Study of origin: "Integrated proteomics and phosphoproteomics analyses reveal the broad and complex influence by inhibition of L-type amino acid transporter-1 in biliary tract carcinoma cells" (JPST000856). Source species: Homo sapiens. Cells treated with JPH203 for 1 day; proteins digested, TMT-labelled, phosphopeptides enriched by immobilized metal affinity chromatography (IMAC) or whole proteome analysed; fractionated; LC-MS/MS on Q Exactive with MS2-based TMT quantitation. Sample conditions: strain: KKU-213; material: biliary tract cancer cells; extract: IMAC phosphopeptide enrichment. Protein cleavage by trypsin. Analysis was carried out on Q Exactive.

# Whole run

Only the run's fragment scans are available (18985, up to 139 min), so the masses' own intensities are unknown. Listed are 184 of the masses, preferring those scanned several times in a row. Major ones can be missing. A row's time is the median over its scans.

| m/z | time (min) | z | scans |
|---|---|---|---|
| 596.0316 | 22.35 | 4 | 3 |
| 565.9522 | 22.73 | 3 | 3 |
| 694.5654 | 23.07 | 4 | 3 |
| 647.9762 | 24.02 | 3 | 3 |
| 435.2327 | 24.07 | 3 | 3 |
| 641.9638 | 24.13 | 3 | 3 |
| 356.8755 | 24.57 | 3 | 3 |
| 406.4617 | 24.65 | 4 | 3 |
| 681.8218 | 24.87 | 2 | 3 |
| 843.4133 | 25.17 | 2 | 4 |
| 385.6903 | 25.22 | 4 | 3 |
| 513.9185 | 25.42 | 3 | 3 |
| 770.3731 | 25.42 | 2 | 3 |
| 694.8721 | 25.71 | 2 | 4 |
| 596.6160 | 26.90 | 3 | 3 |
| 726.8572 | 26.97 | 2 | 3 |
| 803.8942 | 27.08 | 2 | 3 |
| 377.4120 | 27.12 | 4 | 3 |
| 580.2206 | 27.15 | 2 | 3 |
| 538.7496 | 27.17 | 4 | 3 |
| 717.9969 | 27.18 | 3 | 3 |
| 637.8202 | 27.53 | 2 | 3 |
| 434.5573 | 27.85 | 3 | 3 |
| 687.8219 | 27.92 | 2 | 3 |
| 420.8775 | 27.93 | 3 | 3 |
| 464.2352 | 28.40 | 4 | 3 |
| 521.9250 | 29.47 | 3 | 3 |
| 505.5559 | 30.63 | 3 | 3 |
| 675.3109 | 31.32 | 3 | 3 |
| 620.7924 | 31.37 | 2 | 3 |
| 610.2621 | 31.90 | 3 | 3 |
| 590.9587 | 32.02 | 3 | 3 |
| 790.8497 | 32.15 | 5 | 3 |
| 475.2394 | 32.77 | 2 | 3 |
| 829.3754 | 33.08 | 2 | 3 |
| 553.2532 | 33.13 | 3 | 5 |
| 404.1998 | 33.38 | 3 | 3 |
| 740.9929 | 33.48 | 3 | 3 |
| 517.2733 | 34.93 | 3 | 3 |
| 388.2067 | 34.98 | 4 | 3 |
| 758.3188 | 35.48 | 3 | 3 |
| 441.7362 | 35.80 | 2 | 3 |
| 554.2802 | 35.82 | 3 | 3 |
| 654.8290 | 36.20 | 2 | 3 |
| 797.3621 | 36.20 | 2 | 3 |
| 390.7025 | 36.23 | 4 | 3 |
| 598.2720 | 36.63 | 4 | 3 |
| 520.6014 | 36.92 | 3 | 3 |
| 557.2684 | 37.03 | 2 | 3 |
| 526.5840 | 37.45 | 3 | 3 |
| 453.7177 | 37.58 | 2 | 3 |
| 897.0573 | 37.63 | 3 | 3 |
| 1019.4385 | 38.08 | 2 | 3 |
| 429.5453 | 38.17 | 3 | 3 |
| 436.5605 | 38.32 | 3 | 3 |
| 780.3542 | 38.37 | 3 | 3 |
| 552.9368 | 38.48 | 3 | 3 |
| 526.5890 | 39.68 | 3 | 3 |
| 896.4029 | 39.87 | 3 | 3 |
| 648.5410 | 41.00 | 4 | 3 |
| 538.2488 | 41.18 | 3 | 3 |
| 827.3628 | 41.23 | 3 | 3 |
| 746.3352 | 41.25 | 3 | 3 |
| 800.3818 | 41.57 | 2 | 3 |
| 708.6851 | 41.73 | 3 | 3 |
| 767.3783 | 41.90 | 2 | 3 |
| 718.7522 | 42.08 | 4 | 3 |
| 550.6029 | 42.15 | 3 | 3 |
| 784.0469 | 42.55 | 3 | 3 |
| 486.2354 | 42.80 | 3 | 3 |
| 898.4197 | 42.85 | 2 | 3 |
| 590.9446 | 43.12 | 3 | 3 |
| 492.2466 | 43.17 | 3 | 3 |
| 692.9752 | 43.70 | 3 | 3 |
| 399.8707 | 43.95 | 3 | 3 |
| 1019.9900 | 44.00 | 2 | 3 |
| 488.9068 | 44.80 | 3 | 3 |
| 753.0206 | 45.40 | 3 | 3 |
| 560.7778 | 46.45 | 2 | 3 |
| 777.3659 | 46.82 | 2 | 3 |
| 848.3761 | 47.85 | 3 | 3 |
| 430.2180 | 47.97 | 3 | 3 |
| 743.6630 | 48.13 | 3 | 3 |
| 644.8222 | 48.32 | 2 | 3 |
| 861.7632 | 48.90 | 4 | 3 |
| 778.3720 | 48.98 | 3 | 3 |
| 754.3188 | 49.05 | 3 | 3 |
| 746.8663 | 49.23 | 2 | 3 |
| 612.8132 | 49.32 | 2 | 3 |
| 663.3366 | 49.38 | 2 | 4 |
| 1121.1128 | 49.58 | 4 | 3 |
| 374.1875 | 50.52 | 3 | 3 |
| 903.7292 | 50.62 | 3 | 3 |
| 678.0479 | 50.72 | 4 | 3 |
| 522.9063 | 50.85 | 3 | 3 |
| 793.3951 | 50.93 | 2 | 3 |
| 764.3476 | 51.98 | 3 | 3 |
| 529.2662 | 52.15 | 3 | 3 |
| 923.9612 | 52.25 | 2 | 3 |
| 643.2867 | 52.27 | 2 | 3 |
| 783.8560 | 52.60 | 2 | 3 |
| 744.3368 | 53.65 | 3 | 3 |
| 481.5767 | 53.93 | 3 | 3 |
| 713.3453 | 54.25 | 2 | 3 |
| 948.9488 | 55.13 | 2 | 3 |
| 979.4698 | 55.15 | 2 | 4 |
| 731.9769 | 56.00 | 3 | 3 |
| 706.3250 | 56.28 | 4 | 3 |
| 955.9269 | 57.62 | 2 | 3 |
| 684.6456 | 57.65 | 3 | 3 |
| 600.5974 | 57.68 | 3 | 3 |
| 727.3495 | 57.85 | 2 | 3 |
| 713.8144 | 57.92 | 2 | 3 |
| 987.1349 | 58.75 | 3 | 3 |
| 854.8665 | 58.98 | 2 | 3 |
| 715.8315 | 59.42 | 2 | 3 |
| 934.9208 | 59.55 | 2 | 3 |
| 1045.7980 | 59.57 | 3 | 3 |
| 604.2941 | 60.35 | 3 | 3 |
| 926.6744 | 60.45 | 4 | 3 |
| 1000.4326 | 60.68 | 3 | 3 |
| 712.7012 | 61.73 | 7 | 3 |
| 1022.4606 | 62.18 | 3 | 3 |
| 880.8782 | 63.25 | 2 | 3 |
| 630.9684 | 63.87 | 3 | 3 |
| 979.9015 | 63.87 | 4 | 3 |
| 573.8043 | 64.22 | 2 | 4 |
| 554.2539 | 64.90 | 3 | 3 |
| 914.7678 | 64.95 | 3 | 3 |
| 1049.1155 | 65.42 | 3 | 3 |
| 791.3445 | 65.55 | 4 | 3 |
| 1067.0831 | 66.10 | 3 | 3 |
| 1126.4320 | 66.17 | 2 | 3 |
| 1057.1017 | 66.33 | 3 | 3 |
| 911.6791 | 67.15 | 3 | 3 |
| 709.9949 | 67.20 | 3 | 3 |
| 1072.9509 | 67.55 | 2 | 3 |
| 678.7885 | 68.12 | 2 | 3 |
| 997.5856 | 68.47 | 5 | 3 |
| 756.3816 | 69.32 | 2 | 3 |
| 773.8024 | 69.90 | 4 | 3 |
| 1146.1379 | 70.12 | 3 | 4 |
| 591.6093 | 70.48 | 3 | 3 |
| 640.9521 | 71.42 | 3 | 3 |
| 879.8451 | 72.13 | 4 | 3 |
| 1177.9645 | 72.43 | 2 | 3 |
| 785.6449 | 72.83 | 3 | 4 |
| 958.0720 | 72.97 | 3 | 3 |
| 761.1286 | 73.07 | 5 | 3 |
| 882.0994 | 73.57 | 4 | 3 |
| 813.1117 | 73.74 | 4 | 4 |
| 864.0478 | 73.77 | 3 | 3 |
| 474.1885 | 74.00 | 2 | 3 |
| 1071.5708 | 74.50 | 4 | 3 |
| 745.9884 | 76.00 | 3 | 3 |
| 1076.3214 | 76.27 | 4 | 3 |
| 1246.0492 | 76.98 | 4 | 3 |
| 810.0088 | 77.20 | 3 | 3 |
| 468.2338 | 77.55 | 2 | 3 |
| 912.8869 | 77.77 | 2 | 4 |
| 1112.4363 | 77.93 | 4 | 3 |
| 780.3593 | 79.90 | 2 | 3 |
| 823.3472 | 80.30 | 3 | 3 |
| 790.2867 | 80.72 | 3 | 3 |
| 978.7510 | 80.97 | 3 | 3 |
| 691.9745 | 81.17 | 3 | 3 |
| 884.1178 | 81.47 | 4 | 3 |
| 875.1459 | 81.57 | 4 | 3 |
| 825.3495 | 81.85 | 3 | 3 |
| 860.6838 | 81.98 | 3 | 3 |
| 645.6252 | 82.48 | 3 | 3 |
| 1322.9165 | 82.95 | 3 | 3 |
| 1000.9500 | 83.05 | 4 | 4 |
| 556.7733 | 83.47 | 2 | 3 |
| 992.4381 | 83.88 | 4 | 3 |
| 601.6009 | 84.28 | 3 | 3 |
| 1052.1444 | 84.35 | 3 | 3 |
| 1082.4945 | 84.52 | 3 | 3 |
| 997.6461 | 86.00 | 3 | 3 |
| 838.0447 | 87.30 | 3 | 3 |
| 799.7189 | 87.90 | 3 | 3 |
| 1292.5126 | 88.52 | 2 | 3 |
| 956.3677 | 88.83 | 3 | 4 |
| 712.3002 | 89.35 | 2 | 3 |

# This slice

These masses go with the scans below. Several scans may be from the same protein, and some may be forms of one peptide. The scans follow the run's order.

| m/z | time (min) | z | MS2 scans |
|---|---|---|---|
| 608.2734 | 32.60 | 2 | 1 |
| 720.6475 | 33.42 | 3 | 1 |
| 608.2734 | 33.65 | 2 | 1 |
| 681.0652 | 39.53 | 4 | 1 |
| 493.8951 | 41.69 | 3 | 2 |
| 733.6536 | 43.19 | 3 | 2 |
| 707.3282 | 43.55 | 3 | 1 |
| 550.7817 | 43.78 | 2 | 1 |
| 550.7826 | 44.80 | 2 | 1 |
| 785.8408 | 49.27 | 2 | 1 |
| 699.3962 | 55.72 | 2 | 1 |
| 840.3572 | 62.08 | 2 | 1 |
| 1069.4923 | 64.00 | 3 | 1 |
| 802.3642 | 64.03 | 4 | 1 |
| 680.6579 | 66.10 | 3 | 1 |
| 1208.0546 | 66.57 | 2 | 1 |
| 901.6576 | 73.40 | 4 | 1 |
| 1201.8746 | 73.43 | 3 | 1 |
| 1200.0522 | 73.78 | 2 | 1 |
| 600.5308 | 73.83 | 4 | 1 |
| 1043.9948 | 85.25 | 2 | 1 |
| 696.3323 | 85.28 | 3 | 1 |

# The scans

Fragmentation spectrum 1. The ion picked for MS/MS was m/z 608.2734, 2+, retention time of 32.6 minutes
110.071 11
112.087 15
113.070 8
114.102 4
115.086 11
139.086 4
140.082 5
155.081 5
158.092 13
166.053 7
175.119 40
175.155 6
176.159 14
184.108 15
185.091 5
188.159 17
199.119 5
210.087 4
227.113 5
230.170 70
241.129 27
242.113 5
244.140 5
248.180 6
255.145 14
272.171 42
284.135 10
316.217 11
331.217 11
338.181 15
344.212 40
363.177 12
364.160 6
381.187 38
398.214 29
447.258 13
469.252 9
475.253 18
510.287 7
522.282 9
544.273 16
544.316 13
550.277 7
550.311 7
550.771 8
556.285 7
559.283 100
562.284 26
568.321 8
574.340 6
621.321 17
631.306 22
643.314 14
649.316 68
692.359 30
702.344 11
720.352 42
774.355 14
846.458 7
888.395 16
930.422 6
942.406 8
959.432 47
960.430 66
Peak identities:
- 175.119: y1 +R
- 344.212: b1 +(+229.16)-N
- 475.253: b2 +M
- 562.284: b3 +S
- 649.316: b4 +S
- 720.352: b5 +A
- 158.092: y1-NH3
- 244.140: y2-H3PO4
- 398.214: y4-H3PO4
- 469.252: y5-H3PO4
- 556.285: y6-H3PO4
- 643.314: y7-H3PO4
- 774.355: y8-H3PO4
- 544.273: b3-H2O
- 631.306: b4-H2O
- 702.344: b5-H2O
- 316.217: a1
- 447.258: a2
- 621.321: a4
- 692.359: a5
- 559.283: precursor-H3PO4++
- 155.081: int(PG)
- 112.087: imm R-NH3
- 230.170: cleaved tag
Interpretation: (+229.16)-NMSSAPGS(+79.97)R
Assignment confidence: 99%
Protein: Desmoplakin (DSP, P15924)

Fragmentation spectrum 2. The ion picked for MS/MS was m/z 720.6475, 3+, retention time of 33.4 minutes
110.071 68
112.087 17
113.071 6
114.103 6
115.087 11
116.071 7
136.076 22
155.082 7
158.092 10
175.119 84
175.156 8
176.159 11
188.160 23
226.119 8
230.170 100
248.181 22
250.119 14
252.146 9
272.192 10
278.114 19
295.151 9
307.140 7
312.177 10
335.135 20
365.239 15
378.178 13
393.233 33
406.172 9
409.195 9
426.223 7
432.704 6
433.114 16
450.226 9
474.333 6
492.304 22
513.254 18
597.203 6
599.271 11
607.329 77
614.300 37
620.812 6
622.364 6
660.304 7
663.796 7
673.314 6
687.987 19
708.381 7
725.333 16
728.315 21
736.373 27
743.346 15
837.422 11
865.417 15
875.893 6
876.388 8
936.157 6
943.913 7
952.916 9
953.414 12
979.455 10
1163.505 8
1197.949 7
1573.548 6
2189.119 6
Peak identities: none
Interpretation: unidentified

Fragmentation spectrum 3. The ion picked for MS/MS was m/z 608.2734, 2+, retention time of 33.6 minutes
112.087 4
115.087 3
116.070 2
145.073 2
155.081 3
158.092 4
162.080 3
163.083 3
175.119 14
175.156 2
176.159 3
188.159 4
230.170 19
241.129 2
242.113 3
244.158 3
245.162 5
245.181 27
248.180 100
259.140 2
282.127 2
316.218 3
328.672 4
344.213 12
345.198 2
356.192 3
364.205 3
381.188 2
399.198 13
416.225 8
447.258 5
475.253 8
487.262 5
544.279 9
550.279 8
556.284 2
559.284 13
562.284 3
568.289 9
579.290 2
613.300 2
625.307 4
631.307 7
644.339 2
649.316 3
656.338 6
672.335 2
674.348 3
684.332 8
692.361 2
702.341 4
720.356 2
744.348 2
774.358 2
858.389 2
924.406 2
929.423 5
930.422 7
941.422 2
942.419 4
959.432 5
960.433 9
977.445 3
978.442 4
Same precursor as scan 1. A modification may sit on another residue here, which would move the fragments between the two sites. Shared peaks include that scan's b1, b2, b3 and y1.
Peak identities:
- 175.119: y1 +R
- 416.225: y4 +PGS
- 487.262: y5 +A
- 344.213: b1 +(+229.16)-N
- 475.253: b2 +M
- 562.284: b3 +S
- 158.092: y1-NH3
- 399.198: y4-NH3
- 556.284: y6-H3PO4
- 774.358: y8-H3PO4
- 544.279: b3-H2O
- 631.307: b4-H3PO4
- 702.341: b5-H3PO4
- 316.218: a1
- 447.258: a2
- 559.284: precursor-H3PO4++
- 242.113: int(PGS)
- 112.087: imm R-NH3
- 230.170: cleaved tag
Interpretation: (+229.16)-NMSS(+79.97)APGSR
Assignment confidence: 95%
Protein: Desmoplakin (DSP, P15924)

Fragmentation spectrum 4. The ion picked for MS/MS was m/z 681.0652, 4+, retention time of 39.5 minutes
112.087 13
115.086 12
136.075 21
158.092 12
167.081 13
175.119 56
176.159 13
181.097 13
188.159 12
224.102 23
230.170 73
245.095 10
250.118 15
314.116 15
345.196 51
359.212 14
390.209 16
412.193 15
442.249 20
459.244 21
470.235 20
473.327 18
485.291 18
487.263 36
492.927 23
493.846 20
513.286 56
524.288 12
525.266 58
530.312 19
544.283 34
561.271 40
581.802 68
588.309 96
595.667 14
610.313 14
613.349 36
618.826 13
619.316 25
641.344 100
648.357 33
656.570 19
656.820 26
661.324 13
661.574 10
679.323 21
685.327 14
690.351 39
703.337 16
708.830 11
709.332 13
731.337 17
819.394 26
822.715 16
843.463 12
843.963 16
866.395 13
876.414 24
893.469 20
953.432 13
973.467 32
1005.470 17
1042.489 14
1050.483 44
Peak identities:
- 175.119: y1 +R
- 390.209: y3 +SQ
- 487.263: y4 +P
- 588.309: y5 +T
- 703.337: y6 +D
- 866.395: y7 +Y
- 953.432: y8 +S
- 1050.483: y9 +P
- 359.212: b1 +(+229.16)-E
- 561.271: b3 +SD
- 524.288: b5++ +K(+229.16)E
- 581.802: b6++ +D
- 610.313: b7++ +G
- 459.244: b8+++ +R
- 158.092: y1-NH3
- 470.235: y4-NH3
- 685.327: y6-H2O
- 731.337: y13-H3PO4++
- 656.570: precursor-H3PO4++++
- 112.087: imm R-NH3
- 136.075: imm Y
- 230.170: cleaved tag
- 656.820: precursor-H3PO4++++ iso1
Interpretation: (+229.16)-ESDK(+229.16)EDGRES(+79.97)PSYDTPSQR
Assignment confidence: 99%
Protein: Sodium bicarbonate cotransporter 3 (SLC4A7, Q9Y6M7)

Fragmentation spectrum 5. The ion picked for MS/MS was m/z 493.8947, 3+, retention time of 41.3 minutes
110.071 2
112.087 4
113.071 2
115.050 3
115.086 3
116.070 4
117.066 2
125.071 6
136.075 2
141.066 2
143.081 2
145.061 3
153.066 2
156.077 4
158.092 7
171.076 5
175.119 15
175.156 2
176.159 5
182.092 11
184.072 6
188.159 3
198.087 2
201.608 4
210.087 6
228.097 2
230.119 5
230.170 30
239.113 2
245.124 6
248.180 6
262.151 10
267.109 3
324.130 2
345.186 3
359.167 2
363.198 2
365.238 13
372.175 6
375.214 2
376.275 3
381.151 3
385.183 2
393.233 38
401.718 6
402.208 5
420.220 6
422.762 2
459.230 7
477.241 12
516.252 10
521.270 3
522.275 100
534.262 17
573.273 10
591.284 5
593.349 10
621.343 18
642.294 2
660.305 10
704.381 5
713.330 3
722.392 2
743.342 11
Peak identities:
- 175.119: y1 +R
- 262.151: y2 +S
- 363.198: y3 +T
- 420.220: y4 +G
- 477.241: y5 +G
- 534.262: y6 +G
- 591.284: y7 +G
- 393.233: b1 +(+229.16)-Y
- 522.275: b2 +E
- 621.343: b3 +V
- 722.392: b4 +T
- 158.092: y1-NH3
- 245.124: y2-NH3
- 345.186: y3-H2O
- 402.208: y4-H2O
- 201.608: y4-H2O++
- 459.230: y5-H2O
- 230.119: y5-H2O++
- 516.252: y6-H2O
- 573.273: y7-H2O
- 660.305: y8-H3PO4
- 704.381: b4-H2O
- 365.238: a1
- 593.349: a3
- 115.050: int(GG)
- 112.087: imm R-NH3
- 136.075: imm Y
- 230.170: cleaved tag
Interpretation: (+229.16)-YEVTS(+79.97)GGGGTSR
Assignment confidence: 98%
Protein: Desmoplakin (DSP, P15924)

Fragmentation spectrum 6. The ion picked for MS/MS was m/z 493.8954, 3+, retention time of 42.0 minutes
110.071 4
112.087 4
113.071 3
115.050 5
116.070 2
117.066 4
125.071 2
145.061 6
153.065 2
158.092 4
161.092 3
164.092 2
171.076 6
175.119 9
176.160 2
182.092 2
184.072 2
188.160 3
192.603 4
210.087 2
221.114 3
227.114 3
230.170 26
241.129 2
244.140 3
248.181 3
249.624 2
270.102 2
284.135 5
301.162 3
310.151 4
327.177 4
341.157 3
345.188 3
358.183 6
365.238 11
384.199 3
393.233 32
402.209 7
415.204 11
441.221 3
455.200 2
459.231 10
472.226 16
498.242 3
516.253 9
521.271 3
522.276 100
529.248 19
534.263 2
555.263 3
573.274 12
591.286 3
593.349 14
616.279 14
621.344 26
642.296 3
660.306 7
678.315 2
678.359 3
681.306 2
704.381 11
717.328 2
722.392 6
The same precursor as scan 5. A modification may sit on another residue here, which would move the fragments between the two sites. Shared peaks include scan 5's b1, b2, b3, b4 and y1.
Peak identities:
- 175.119: y1 +R
- 393.233: b1 +(+229.16)-Y
- 522.276: b2 +E
- 621.344: b3 +V
- 722.392: b4 +T
- 158.092: y1-NH3
- 244.140: y2-H3PO4
- 345.188: y3-H3PO4
- 402.209: y4-H3PO4
- 459.231: y5-H3PO4
- 270.102: y5-H2O++
- 516.253: y6-H3PO4
- 573.274: y7-H3PO4
- 660.306: y8-H3PO4
- 704.381: b4-H2O
- 365.238: a1
- 593.349: a3
- 115.050: int(GG)
- 117.066: int(SG-CO)
- 145.061: int(SG)
- 112.087: imm R-NH3
- 230.170: cleaved tag
Interpretation: (+229.16)-YEVTSGGGGTS(+79.97)R
Assignment confidence: 85%
Other candidates: (+229.16)-YEVTSGGGGT(+79.97)SR, probability 10%
The doubt is over which residue is modified.
Protein: Desmoplakin (DSP, P15924)

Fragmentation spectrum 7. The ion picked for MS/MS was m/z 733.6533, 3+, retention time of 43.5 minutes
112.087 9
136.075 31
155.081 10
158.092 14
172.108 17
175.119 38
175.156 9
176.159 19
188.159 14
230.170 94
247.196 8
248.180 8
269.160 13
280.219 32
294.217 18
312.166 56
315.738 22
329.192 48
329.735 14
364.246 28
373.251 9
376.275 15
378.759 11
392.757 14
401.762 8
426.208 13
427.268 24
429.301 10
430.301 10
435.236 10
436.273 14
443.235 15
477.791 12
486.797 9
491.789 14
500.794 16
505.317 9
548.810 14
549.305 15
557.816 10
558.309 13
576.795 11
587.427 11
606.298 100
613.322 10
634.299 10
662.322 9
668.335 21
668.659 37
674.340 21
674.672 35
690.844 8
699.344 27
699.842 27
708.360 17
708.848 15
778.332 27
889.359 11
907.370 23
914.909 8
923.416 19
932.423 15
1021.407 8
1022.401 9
Peak identities:
- 175.119: y1 +R
- 329.192: y3 +PG
- 443.235: y4 +N
- 587.427: b1 +(+229.16)-K(+229.16)
- 294.217: b1++
- 329.735: b2++ +A
- 373.251: b3++ +S
- 401.762: b4++ +G
- 699.842: b9++
- 158.092: y1-NH3
- 312.166: y3-NH3
- 426.208: y4-NH3
- 364.246: b3-H2O++
- 392.757: b4-H2O++
- 436.273: b5-H3PO4++
- 500.794: b6-H3PO4++
- 557.816: b7-H3PO4++
- 662.322: b8-H2O++
- 708.360: b10-H3PO4++
- 112.087: imm R-NH3
- 136.075: imm Y
- 230.170: cleaved tag
Interpretation: (+229.16)-K(+229.16)ASGS(+79.97)ENEGDY(+79.97)NPGR
Assignment confidence: 65%
Other candidates: (+229.16)-K(+229.16)AS(+79.97)GSENEGDY(+79.97)NPGR, probability 30%; (+229.16)-K(+229.16)AS(+79.97)GS(+79.97)ENEGDYNPGR, probability 5%
The doubt is over which residue is modified.
Protein: DNA topoisomerase 2-beta (TOP2B, Q02880)

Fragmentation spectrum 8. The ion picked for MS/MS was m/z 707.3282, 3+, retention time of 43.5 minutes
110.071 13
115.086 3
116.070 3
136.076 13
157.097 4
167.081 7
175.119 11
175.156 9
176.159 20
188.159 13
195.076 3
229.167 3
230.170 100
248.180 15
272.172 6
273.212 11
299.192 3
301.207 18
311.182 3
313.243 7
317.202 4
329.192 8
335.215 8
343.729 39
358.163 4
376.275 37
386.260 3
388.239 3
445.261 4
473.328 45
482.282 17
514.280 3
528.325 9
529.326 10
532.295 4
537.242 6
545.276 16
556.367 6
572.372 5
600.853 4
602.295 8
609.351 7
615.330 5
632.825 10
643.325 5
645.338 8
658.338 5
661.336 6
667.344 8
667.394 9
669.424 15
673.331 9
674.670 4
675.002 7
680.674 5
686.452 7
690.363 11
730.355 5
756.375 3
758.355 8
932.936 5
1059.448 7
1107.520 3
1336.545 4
Peak identities:
- 376.275: y1 +K(+229.16)
- 686.452: y4 +PGR
- 343.729: y4++
- 301.207: b1 +(+229.16)-A
- 388.239: b2 +S
- 445.261: b3 +G
- 532.295: b4 +S
- 661.336: b5 +E
- 572.372: y3-NH3
- 669.424: y4-NH3
- 335.215: y4-NH3++
- 514.280: b4-H2O
- 643.325: b5-H2O
- 758.355: b6-NH3
- 1059.448: b9-NH3
- 273.212: a1
- 674.670: precursor-H3PO4+++
- 311.182: int(PGR)
- 136.076: imm Y
- 230.170: cleaved tag
- 675.002: precursor-H3PO4+++ iso1
Interpretation: (+229.16)-ASGSENEGDY(+79.97)N(+0.98)PGRK(+229.16)
Assignment confidence: 35%
Other candidates: (+229.16)-ASGSEN(+0.98)EGDY(+79.97)NPGRK(+229.16), probability 20%; (+229.16)-ASGSENEGDY(+79.97)NPGRK(+229.16) selected as M+1, probability 20%; (+229.16)-ASGS(+79.97)ENEGDYNPGRK(+229.16) selected as M+1, probability 5%; other, probability 20%
Protein: DNA topoisomerase 2-beta (TOP2B, Q02880)

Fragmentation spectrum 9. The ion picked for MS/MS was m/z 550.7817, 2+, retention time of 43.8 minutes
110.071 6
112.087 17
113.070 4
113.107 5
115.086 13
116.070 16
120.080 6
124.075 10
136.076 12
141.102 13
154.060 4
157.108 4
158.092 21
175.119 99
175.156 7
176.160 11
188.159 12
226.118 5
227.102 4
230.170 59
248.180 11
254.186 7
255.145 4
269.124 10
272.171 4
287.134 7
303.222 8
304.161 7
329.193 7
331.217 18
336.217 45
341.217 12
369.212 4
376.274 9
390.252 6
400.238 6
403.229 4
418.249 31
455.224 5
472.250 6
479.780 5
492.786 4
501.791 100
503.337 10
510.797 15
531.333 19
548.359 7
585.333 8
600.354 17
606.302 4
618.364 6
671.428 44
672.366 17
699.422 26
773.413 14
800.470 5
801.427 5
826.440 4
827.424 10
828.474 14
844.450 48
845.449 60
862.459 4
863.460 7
Peak identities:
- 175.119: y1 +R
- 304.161: y2 +E
- 403.229: y3 +V
- 331.217: b1 +(+229.16)-T
- 418.249: b2 +S
- 531.333: b3 +I
- 157.108: y1-H2O
- 158.092: y1-NH3
- 287.134: y2-NH3
- 472.250: y4-H3PO4
- 585.333: y5-H3PO4
- 672.366: y6-H3PO4
- 400.238: b2-H2O
- 600.354: b4-H3PO4
- 699.422: b5-H3PO4
- 303.222: a1
- 390.252: a2
- 503.337: a3
- 501.791: precursor-H3PO4++
- 112.087: imm R-NH3
- 230.170: cleaved tag
Interpretation: (+229.16)-TSIS(+79.97)VER
Assignment confidence: 99%
Protein: B2 bradykinin receptor (BDKRB2, P30411)

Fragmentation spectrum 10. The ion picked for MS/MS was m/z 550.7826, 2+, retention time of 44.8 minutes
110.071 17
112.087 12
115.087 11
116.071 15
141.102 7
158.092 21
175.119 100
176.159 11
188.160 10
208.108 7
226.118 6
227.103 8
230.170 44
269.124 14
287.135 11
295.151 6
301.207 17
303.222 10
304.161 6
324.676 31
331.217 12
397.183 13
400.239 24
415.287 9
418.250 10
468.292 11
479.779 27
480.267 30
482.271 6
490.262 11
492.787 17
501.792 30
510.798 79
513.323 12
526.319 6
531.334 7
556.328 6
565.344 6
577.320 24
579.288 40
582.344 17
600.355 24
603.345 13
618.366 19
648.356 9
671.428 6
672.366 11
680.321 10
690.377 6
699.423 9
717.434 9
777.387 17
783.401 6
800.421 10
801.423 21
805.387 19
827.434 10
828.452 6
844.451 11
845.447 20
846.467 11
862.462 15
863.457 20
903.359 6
The same precursor as scan 9. A modification may sit on another residue here, which would move the fragments between the two sites. The peaks in common include scan 9's b1, y1 and y2.
Peak identities:
- 175.119: y1 +R
- 304.161: y2 +E
- 490.262: y4 +SV
- 603.345: y5 +I
- 331.217: b1 +(+229.16)-T
- 158.092: y1-NH3
- 287.135: y2-NH3
- 672.366: y6-H3PO4
- 400.239: b2-H3PO4
- 513.323: b3-H3PO4
- 600.355: b4-H3PO4
- 680.321: b4-H2O
- 699.423: b5-H3PO4
- 303.222: a1
- 501.792: precursor-H3PO4++
- 112.087: imm R-NH3
- 230.170: cleaved tag
Interpretation: (+229.16)-TS(+79.97)ISVER
Assignment confidence: 85%
Other candidates: (+229.16)-T(+79.97)SISVER, probability 5%
The doubt is over which residue is modified.
Protein: B2 bradykinin receptor (BDKRB2, P30411)

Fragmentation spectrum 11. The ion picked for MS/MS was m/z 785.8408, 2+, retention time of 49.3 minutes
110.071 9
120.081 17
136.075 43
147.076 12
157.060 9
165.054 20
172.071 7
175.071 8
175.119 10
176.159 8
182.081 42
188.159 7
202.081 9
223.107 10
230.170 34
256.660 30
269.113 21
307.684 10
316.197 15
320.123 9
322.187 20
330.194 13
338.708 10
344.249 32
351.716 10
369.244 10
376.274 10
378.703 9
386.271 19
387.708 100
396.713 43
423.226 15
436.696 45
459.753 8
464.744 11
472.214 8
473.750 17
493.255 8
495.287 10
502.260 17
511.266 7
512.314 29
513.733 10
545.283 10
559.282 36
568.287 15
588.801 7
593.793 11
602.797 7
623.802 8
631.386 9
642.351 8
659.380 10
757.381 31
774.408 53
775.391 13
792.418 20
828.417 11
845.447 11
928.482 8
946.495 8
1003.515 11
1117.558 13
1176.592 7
Peak identities:
- 182.081: y1 +Y
- 269.113: y2 +S
- 386.271: b1 +(+229.16)-R
- 472.214: b6++
- 512.314: b3-H3PO4
- 659.380: b4-H3PO4
- 774.408: b5-H3PO4
- 845.447: b6-H3PO4
- 423.226: b6-H3PO4++
- 946.495: b7-H3PO4
- 473.750: b7-H3PO4++
- 513.733: b7-H2O++
- 1003.515: b8-H3PO4
- 502.260: b8-H3PO4++
- 1117.558: b9-H3PO4
- 559.282: b9-H3PO4++
- 602.797: b10-H3PO4++
- 120.081: imm F
- 136.075: imm Y
- 230.170: cleaved tag
Interpretation: (+229.16)-RGS(+79.97)FDATGNSSY
Assignment confidence: 99%
Protein: Desmoplakin (DSP, P15924)

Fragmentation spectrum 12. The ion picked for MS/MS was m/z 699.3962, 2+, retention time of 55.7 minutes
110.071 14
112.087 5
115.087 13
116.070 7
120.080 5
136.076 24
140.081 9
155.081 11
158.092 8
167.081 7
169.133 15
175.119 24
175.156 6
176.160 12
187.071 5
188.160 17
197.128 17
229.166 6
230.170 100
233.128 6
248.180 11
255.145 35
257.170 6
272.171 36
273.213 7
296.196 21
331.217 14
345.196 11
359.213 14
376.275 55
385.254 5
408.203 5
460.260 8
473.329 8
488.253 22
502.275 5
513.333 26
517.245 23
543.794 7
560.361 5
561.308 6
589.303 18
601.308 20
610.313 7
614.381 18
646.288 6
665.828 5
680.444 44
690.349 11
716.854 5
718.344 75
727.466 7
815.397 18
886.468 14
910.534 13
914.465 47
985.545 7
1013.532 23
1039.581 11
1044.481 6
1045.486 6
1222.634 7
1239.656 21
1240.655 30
Peak identities:
- 175.119: y1 +R
- 272.171: y2 +P
- 385.254: y3 +I
- 680.444: y6 +PVV
- 910.534: y8 +TE
- 1039.581: y9 +E
- 359.213: b1 +(+229.16)-E
- 488.253: b2 +E
- 589.303: b3 +T
- 718.344: b4 +E
- 815.397: b5 +P
- 914.465: b6 +V
- 1013.532: b7 +V
- 158.092: y1-NH3
- 255.145: y2-NH3
- 331.217: a1
- 460.260: a2
- 561.308: a3
- 690.349: a4
- 886.468: a6
- 296.196: int(PVV)
- 112.087: imm R-NH3
- 230.170: cleaved tag
Interpretation: (+229.16)-EETEPVVIPR
Assignment confidence: 99%
Protein: DNA topoisomerase 2-beta (TOP2B, Q02880)

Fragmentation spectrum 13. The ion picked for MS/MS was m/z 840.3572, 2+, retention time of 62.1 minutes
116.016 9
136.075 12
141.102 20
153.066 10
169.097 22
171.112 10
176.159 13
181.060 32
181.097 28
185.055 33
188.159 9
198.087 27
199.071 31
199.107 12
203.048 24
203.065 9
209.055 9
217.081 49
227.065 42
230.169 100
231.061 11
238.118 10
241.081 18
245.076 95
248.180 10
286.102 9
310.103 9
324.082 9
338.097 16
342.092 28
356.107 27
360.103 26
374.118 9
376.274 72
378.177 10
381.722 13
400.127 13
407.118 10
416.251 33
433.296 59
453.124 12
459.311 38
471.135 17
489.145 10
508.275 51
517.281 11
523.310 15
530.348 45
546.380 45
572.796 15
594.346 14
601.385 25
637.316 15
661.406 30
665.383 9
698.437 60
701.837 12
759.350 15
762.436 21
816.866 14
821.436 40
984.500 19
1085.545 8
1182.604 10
Peak identities:
- 376.274: y1 +K(+229.16)
- 433.296: y2 +G
- 546.380: y3 +L
- 661.406: y4 +D
- 821.436: y5 +C(+57.02)
- 984.500: y6 +Y
- 1085.545: y7 +T
- 1182.604: y8 +P
- 203.048: b1 +(+42.01)-C(+57.02)
- 400.127: b3-H3PO4
- 136.075: imm Y
- 230.169: cleaved tag
Interpretation: (+42.01)-C(+57.02)NT(+79.97)PTYC(+57.02)DLGK(+229.16)
Assignment confidence: 99%
Protein: Non-selective voltage-gated ion channel VDAC3 (VDAC3, Q9Y277)

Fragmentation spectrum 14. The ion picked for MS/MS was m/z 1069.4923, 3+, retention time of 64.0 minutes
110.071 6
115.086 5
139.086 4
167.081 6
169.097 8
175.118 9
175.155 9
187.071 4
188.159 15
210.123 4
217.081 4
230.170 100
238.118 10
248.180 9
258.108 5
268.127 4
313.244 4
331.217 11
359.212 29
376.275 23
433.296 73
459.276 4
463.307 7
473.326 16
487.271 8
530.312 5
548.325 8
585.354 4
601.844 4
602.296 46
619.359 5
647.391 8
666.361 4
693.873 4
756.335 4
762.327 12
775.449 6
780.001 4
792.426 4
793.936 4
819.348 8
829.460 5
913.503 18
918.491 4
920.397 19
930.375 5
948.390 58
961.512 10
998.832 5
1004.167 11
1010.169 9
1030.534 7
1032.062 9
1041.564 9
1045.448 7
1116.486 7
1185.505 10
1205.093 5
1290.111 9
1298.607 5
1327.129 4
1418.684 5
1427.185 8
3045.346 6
Peak identities:
- 376.275: y1 +K(+229.16)
- 433.296: y2 +G
- 548.325: y3 +D
- 647.391: y4 +V
- 775.449: y5 +Q
- 961.512: y7 +GE
- 359.212: b1 +(+229.16)-E
- 487.271: b2 +Q
- 602.296: b3 +D
- 762.327: b4 +C(+57.02)
- 819.348: b5 +G
- 948.390: b6 +E
- 1045.448: b7 +P
- 1116.486: b8 +A
- 530.312: y3-H2O
- 1030.534: y8-H3PO4
- 693.873: y11-H3PO4++
- 793.936: y13-H3PO4++
- 829.460: y14-H3PO4++
- 913.503: y16-H3PO4++
- 930.375: b6-H2O
- 1185.505: b9-H3PO4
- 331.217: a1
- 459.276: a2
- 920.397: a6
- 169.097: int(PA)
- 187.071: int(GE)
- 258.108: int(EQ)
- 230.170: cleaved tag
Interpretation: (+229.16)-EQDC(+57.02)GEPAS(+79.97)PAASISRLS(+79.97)GEQVDGK(+229.16)
Assignment confidence: 80%
Other candidates: (+229.16)-EQDC(+57.02)GEPAS(+79.97)PAASIS(+79.97)RLSGEQVDGK(+229.16), probability 15%
The doubt is over which residue is modified.
Protein: Frizzled-6 (FZD6, O60353)

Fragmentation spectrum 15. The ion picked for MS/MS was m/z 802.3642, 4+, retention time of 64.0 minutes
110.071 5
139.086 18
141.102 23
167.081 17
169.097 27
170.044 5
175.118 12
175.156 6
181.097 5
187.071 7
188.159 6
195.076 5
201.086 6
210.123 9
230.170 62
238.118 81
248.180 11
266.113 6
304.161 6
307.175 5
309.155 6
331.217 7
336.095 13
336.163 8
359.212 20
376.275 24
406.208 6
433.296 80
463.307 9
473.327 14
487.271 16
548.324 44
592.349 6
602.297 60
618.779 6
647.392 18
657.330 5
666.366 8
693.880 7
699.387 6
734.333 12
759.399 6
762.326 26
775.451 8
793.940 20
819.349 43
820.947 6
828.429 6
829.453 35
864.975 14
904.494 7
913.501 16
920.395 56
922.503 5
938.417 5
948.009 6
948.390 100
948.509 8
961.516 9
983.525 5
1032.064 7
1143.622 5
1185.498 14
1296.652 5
Peak identities:
- 376.275: y1 +K(+229.16)
- 433.296: y2 +G
- 548.324: y3 +D
- 647.392: y4 +V
- 775.451: y5 +Q
- 904.494: y6 +E
- 961.516: y7 +G
- 359.212: b1 +(+229.16)-E
- 487.271: b2 +Q
- 602.297: b3 +D
- 762.326: b4 +C(+57.02)
- 819.349: b5 +G
- 948.390: b6 +E
- 1143.622: y9-H3PO4
- 693.880: y11-H3PO4++
- 793.940: y13-H3PO4++
- 829.453: y14-H3PO4++
- 864.975: y15-H3PO4++
- 913.501: y16-H3PO4++
- 1185.498: b9-H3PO4
- 331.217: a1
- 734.333: a4
- 920.395: a6
- 141.102: int(PA-CO)
- 169.097: int(PA)
- 187.071: int(GE)
- 336.095: int(PAS(+79.97))
- 230.170: cleaved tag
Interpretation: (+229.16)-EQDC(+57.02)GEPAS(+79.97)PAASISRLS(+79.97)GEQVDGK(+229.16)
Assignment confidence: 70%
Other candidates: (+229.16)-EQDC(+57.02)GEPAS(+79.97)PAASIS(+79.97)RLSGEQVDGK(+229.16), probability 25%; (+229.16)-EQDC(+57.02)GEPAS(+79.97)PAAS(+79.97)ISRLSGEQVDGK(+229.16), probability 5%
The doubt is over which residue is modified.
Protein: Frizzled-6 (FZD6, O60353)

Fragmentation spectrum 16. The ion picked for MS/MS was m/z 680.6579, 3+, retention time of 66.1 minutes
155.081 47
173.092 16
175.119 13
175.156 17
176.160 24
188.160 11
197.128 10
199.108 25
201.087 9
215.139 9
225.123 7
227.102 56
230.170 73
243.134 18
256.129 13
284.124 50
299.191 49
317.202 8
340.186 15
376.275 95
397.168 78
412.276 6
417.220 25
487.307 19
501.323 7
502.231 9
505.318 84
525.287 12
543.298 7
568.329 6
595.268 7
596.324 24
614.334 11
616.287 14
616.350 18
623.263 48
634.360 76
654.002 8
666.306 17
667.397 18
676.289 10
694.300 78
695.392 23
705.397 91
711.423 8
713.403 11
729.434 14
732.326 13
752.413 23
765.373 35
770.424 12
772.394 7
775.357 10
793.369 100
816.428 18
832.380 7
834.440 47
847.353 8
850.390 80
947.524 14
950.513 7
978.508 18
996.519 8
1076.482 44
Peak identities:
- 175.119: y1 +R
- 417.220: y3 +QN
- 732.326: y6 +AED
- 847.353: y7 +D
- 502.231: y8++ +R
- 616.287: y10++ +ID
- 397.168: b1 +(+229.16)-S(+79.97)
- 412.276: b2-H3PO4
- 711.423: b5-H3PO4
- 230.170: cleaved tag
Interpretation: (+229.16)-S(+79.97)LALDIDRDAEDQNR
Assignment confidence: 90%
Protein: BET1-like protein (BET1L, Q9NYM9)

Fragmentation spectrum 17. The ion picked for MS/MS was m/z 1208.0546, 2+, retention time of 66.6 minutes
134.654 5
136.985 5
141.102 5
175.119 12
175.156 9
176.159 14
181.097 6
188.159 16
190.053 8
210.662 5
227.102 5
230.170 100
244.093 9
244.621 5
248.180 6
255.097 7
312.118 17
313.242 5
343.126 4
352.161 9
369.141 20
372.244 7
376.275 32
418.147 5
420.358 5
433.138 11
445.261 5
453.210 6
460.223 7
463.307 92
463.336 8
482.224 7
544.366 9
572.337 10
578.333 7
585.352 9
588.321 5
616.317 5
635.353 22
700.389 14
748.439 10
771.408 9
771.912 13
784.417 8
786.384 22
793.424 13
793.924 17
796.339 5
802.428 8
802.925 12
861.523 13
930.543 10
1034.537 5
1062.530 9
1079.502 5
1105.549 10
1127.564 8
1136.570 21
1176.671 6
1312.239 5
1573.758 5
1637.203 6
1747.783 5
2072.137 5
Peak identities:
- 376.275: y1 +K(+229.16)
- 463.307: y2 +S
- 578.333: y3 +D
- 635.353: y4 +G
- 748.439: y5 +L
- 861.523: y6 +L
- 190.053: b1 +(+42.01)-M(+15.99)
- 433.138: b4 +EGG
- 930.543: y7-H3PO4
- 700.389: y11-H3PO4++
- 793.424: y13-H3PO4++
- 255.097: b2-CH4SO
- 312.118: b3-CH4SO
- 369.141: b4-CH4SO
- 482.224: b5-CH4SO
- 244.093: int(EGG)
- 230.170: cleaved tag
- 793.924: y13-H3PO4++ iso1
Interpretation: (+42.01)-M(+15.99)EGGLADGEPDRTS(+79.97)LLGDSK(+229.16)
Assignment confidence: 90%
Other candidates: (+42.01)-M(+15.99)EGGLADGEPDRT(+79.97)SLLGDSK(+229.16), probability 10%
The doubt is over which residue is modified.
Protein: Oxysterol-binding protein-related protein 8 (OSBPL8, Q9BZF1)

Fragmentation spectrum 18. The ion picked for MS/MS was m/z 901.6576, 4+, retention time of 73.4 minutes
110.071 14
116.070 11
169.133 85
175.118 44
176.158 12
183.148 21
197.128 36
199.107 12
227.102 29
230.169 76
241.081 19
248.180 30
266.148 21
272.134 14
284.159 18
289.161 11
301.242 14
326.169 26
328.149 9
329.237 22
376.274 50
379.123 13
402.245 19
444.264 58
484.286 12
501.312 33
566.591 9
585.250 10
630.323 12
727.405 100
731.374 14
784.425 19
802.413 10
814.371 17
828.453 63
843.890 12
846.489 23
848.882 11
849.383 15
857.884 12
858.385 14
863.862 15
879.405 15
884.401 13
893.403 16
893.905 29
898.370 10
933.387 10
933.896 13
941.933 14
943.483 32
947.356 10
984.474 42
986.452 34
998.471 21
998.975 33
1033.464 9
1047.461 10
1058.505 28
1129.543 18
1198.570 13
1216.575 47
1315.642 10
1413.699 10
Peak identities:
- 175.118: y1 +R
- 289.161: y2 +N
- 402.245: y3 +L
- 501.312: y4 +V
- 727.405: y6 +PE
- 828.453: y7 +T
- 943.483: y8 +D
- 1058.505: y9 +D
- 1129.543: y10 +A
- 1216.575: y11 +S
- 1315.642: y12 +V
- 329.237: b1 +(+229.16)-V
- 444.264: b2 +D
- 630.323: b4 +GE
- 731.374: b5 +T
- 802.413: b6 +A
- 272.134: y2-NH3
- 484.286: y4-NH3
- 1198.570: y11-H2O
- 986.452: b8-H3PO4
- 947.356: b15-NH3++
- 1047.461: b18-H3PO4++
- 301.242: a1
- 169.133: int(PV-CO)
- 197.128: int(PV)
- 199.107: int(TP)
- 227.102: int(PE)
- 266.148: int(PVS-H2O)
- 284.159: int(PVS)
- 326.169: int(PEV)
- 328.149: int(TPE)
- 585.250: int(PVSADD)
- 230.169: cleaved tag
Interpretation: (+229.16)-VDGETAS(+79.97)DSESRAES(+79.97)APLPVSADDTPEVLNR
Assignment confidence: 35%
Other candidates: (+229.16)-VDGETAS(+79.97)DSES(+79.97)RAESAPLPVSADDTPEVLNR, probability 20%; (+229.16)-VDGETAS(+79.97)DS(+79.97)ESRAESAPLPVSADDTPEVLNR, probability 15%; (+229.16)-VDGETASDS(+79.97)ESRAES(+79.97)APLPVSADDTPEVLNR, probability 10%; other, probability 20%
The doubt is over which residue is modified.
Protein: Phosphatidate cytidylyltransferase 2 (CDS2, O95674)

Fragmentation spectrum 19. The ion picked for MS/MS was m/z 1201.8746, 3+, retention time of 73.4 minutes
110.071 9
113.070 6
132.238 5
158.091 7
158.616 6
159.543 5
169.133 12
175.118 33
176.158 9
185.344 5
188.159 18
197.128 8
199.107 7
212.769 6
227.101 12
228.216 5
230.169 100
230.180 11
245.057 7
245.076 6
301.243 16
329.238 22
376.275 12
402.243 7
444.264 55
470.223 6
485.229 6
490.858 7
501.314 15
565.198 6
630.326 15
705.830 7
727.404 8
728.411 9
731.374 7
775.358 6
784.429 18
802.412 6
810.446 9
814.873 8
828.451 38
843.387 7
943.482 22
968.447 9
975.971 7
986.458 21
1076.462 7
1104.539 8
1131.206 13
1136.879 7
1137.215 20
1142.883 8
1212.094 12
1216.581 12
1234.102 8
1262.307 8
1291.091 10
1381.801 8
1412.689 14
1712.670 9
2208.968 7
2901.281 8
Peak identities:
- 175.118: y1 +R
- 402.243: y3 +LN
- 501.314: y4 +V
- 727.404: y6 +PE
- 828.451: y7 +T
- 943.482: y8 +D
- 1216.581: y11 +SAD
- 1412.689: y13 +PV
- 329.238: b1 +(+229.16)-V
- 444.264: b2 +D
- 630.326: b4 +GE
- 731.374: b5 +T
- 802.412: b6 +A
- 158.091: y1-NH3
- 810.446: y7-H2O
- 986.458: b8-H3PO4
- 301.243: a1
- 470.223: int(PVSAD)
- 230.169: cleaved tag
Interpretation: (+229.16)-VDGETAS(+79.97)DSESRAES(+79.97)APLPVSADDTPEVLNR
Assignment confidence: 25%
Other candidates: (+229.16)-VDGETAS(+79.97)DSES(+79.97)RAESAPLPVSADDTPEVLNR, probability 20%; (+229.16)-VDGETAS(+79.97)DS(+79.97)ESRAESAPLPVSADDTPEVLNR, probability 15%; (+229.16)-VDGETASDS(+79.97)ESRAES(+79.97)APLPVSADDTPEVLNR, probability 10%; other, probability 30%
The doubt is over which residue is modified.
Protein: Phosphatidate cytidylyltransferase 2 (CDS2, O95674), if the peptide is right

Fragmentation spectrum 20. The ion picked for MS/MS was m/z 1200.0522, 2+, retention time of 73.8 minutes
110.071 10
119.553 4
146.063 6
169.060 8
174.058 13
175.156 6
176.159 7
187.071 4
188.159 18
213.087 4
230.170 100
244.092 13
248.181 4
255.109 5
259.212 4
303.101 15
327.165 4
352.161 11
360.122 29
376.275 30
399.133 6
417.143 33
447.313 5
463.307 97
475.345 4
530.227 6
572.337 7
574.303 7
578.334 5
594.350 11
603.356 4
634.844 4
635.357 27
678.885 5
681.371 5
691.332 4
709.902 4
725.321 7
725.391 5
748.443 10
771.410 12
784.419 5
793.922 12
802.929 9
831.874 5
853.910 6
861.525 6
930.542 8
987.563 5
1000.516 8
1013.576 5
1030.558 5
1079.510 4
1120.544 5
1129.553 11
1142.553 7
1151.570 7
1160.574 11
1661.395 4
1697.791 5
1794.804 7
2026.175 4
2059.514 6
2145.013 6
Against scan 17, the neutral mass is about 16.00 Da lighter. Shared peaks include that scan's y1, y2, y3, y4, y5 and y6. Moved by the same mass: scan 17's b4 to 417.143.
Peak identities:
- 376.275: y1 +K(+229.16)
- 463.307: y2 +S
- 578.334: y3 +D
- 635.357: y4 +G
- 748.443: y5 +L
- 861.525: y6 +L
- 174.058: b1 +(+42.01)-M
- 303.101: b2 +E
- 360.122: b3 +G
- 417.143: b4 +G
- 530.227: b5 +L
- 930.542: y7-H3PO4
- 399.133: b4-H2O
- 146.063: a1
- 169.060: int(EG-H2O)
- 187.071: int(EG)
- 213.087: int(PD)
- 244.092: int(EGG)
- 230.170: cleaved tag
Interpretation: (+42.01)-MEGGLADGEPDRTS(+79.97)LLGDSK(+229.16)
Assignment confidence: 75%
Other candidates: (+42.01)-MEGGLADGEPDRT(+79.97)SLLGDSK(+229.16), probability 20%
The doubt is over which residue is modified.
Protein: Oxysterol-binding protein-related protein 8 (OSBPL8, Q9BZF1)

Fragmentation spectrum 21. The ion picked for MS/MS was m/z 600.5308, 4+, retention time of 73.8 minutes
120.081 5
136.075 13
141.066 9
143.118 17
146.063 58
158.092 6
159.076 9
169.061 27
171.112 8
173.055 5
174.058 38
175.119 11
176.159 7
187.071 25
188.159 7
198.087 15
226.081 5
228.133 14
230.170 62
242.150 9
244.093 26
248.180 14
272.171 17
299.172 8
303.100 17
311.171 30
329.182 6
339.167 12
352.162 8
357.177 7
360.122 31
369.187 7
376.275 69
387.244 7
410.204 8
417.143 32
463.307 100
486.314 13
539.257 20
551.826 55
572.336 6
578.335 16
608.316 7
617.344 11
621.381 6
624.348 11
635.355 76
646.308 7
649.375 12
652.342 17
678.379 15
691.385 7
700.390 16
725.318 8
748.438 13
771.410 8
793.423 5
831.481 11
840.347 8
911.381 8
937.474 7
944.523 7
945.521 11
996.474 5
Relative to scan 17, this peptide measures about 16.00 Da lighter. Recurring here: scan 17's y1, y2, y3, y4 and y5. Moved by the same mass: scan 17's b1 to 174.058, b4 to 417.143.
Peak identities:
- 376.275: y1 +K(+229.16)
- 463.307: y2 +S
- 578.335: y3 +D
- 635.355: y4 +G
- 748.438: y5 +L
- 174.058: b1 +(+42.01)-M
- 303.100: b2 +E
- 360.122: b3 +G
- 417.143: b4 +G
- 911.381: b17++
- 617.344: y4-H2O
- 700.390: y11-H3PO4++
- 793.423: y13-H3PO4++
- 146.063: a1
- 143.118: int(GL-CO)
- 159.076: int(EG-CO)
- 169.061: int(EG-H2O)
- 171.112: int(GL)
- 173.055: int(DG)
- 187.071: int(EG)
- 226.081: int(EGG-H2O)
- 228.133: int(GGL)
- 242.150: int(GLA)
- 244.093: int(EGG)
- 299.172: int(GGLA)
- 357.177: int(EGGL)
- 369.187: int(PDR)
- 230.170: cleaved tag
Interpretation: (+42.01)-MEGGLADGEPDRTS(+79.97)LLGDSK(+229.16)
Assignment confidence: 55%
Other candidates: (+42.01)-MEGGLADGEPDRT(+79.97)SLLGDSK(+229.16), probability 40%
The doubt is over which residue is modified.
Protein: Oxysterol-binding protein-related protein 8 (OSBPL8, Q9BZF1)

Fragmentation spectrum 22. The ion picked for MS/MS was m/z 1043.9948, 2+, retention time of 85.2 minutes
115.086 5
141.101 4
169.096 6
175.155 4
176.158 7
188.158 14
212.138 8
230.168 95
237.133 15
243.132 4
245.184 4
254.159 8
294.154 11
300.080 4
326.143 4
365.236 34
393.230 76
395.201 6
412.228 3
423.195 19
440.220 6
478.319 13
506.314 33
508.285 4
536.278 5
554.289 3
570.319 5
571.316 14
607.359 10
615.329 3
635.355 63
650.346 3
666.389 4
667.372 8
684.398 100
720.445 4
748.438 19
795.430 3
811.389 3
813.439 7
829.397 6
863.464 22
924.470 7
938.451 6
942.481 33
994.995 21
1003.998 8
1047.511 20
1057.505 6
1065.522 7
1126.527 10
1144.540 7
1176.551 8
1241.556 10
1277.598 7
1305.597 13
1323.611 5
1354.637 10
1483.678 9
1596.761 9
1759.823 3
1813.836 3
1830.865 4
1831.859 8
Peak identities:
- 245.184: y2 +LL
- 684.398: y6
- 813.439: y7 +E
- 942.481: y8 +E
- 1057.505: y9 +D
- 393.230: b1 +(+229.16)-Y
- 506.314: b2 +I
- 635.355: b3 +E
- 748.438: b4 +I
- 863.464: b5 +D
- 570.319: y5-NH3
- 666.389: y6-H2O
- 667.372: y6-NH3
- 795.430: y7-H2O
- 924.470: y8-H2O
- 1126.527: y10-H3PO4
- 1241.556: y11-H3PO4
- 1354.637: y12-H3PO4
- 1483.678: y13-H3PO4
- 1596.761: y14-H3PO4
- 1047.511: b7-H3PO4
- 1176.551: b8-H3PO4
- 1305.597: b9-H3PO4
- 365.236: a1
- 478.319: a2
- 607.359: a3
- 720.445: a4
- 994.995: precursor-H3PO4++
- 243.132: int(IE)
- 254.159: int(PR)
- 440.220: int(EPRG)
- 230.168: cleaved tag
Interpretation: (+229.16)-YIEIDS(+79.97)DEEPRGELL
Assignment confidence: 99%
Protein: Protein SDA1 homolog (SDAD1, Q9NVU7)

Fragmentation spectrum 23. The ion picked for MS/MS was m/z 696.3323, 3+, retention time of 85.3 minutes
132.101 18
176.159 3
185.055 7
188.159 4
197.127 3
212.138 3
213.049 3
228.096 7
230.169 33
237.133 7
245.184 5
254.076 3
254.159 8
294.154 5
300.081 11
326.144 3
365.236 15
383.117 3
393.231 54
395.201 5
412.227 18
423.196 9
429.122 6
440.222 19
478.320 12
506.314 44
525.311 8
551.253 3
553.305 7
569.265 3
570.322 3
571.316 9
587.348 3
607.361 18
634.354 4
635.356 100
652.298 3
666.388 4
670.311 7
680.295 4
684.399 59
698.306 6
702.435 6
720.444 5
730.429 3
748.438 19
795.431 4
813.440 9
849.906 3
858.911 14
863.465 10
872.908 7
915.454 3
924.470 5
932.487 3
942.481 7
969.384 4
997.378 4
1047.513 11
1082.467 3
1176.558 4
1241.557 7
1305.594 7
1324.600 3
The same neutral mass as scan 22, in a different charge state and at about the same time. The peaks in common include that scan's b2, b3, b4, b5, y2, y6, y7 and y8.
Peak identities:
- 132.101: y1 +L
- 245.184: y2 +L
- 587.348: y5 +RGE
- 684.399: y6 +P
- 813.440: y7 +E
- 942.481: y8 +E
- 393.231: b1 +(+229.16)-Y
- 506.314: b2 +I
- 635.356: b3 +E
- 748.438: b4 +I
- 863.465: b5 +D
- 570.322: y5-NH3
- 666.388: y6-H2O
- 795.431: y7-H2O
- 924.470: y8-H2O
- 1241.557: y11-H3PO4
- 730.429: b4-H2O
- 932.487: b6-H3PO4
- 1047.513: b7-H3PO4
- 1176.558: b8-H3PO4
- 1305.594: b9-H3PO4
- 872.908: b13-H3PO4++
- 365.236: a1
- 478.320: a2
- 607.361: a3
- 720.444: a4
- 254.159: int(PR)
- 440.222: int(EPRG)
- 553.305: int(PRGEL)
- 230.169: cleaved tag
Interpretation: (+229.16)-YIEIDS(+79.97)DEEPRGELL
Assignment confidence: 99%
Protein: Protein SDA1 homolog (SDAD1, Q9NVU7)

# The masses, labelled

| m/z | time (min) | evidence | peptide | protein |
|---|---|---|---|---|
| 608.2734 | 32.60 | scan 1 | (+229.16)-NMSSAPGS(+79.97)R | DSP |
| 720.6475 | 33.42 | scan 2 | unknown | - |
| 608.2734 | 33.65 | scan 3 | (+229.16)-NMSS(+79.97)APGSR | DSP |
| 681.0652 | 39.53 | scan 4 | (+229.16)-ESDK(+229.16)EDGRES(+79.97)PSYDTPSQR | SLC4A7 |
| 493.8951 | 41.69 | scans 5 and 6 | (+229.16)-YEVTS(+79.97)GGGGTSR | DSP |
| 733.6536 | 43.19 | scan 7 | (+229.16)-K(+229.16)ASGS(+79.97)ENEGDY(+79.97)NPGR (site uncertain) | TOP2B |
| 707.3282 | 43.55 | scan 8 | (+229.16)-ASGSENEGDY(+79.97)N(+0.98)PGRK(+229.16) (modification uncertain) | TOP2B |
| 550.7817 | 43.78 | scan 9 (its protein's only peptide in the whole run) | (+229.16)-TSIS(+79.97)VER | BDKRB2 (rests on one peptide) |
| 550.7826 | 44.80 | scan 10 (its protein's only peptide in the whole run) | (+229.16)-TS(+79.97)ISVER (site uncertain) | BDKRB2 (rests on one peptide) |
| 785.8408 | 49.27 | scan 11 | (+229.16)-RGS(+79.97)FDATGNSSY | DSP |
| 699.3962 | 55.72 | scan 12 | (+229.16)-EETEPVVIPR | TOP2B |
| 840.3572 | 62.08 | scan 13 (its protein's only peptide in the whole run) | (+42.01)-C(+57.02)NT(+79.97)PTYC(+57.02)DLGK(+229.16) | VDAC3 (rests on one peptide) |
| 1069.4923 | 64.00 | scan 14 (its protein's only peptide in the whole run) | (+229.16)-EQDC(+57.02)GEPAS(+79.97)PAASISRLS(+79.97)GEQVDGK(+229.16) (site uncertain) | FZD6 (rests on one peptide) |
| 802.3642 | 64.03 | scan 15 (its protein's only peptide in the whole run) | (+229.16)-EQDC(+57.02)GEPAS(+79.97)PAASISRLS(+79.97)GEQVDGK(+229.16) (site uncertain) | FZD6 (rests on one peptide) |
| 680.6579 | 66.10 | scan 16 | (+229.16)-S(+79.97)LALDIDRDAEDQNR | BET1L |
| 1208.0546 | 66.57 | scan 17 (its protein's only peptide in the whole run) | (+42.01)-M(+15.99)EGGLADGEPDRTS(+79.97)LLGDSK(+229.16) (site uncertain) | OSBPL8 (rests on one peptide) |
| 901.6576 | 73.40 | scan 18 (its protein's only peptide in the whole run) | (+229.16)-VDGETAS(+79.97)DSESRAES(+79.97)APLPVSADDTPEVLNR (site uncertain) | CDS2 (rests on one peptide) |
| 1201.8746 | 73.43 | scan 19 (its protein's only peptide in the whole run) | (+229.16)-VDGETAS(+79.97)DSESRAES(+79.97)APLPVSADDTPEVLNR (only a guess) | CDS2, if the peptide is right (rests on one peptide) |
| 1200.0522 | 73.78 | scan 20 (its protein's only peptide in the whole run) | (+42.01)-MEGGLADGEPDRTS(+79.97)LLGDSK(+229.16) (site uncertain) | OSBPL8 (rests on one peptide) |
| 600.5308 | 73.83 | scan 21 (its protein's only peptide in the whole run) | (+42.01)-MEGGLADGEPDRTS(+79.97)LLGDSK(+229.16) (site uncertain) | OSBPL8 (rests on one peptide) |
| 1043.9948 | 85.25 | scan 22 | (+229.16)-YIEIDS(+79.97)DEEPRGELL | SDAD1 |
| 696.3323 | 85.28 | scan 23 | (+229.16)-YIEIDS(+79.97)DEEPRGELL | SDAD1 |

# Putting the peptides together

- Scans 1, 3, 5, 6 and 11: 3 peptides of Desmoplakin (DSP, P15924). These scans cover residues 28-39, 2818-2826 and 2847-2858 of its 2871 residues.
- Scans 7, 8 and 12: 3 peptides of DNA topoisomerase 2-beta (TOP2B, Q02880). These scans cover residues 1347-1356 and 1548-1563 of its 1626 residues.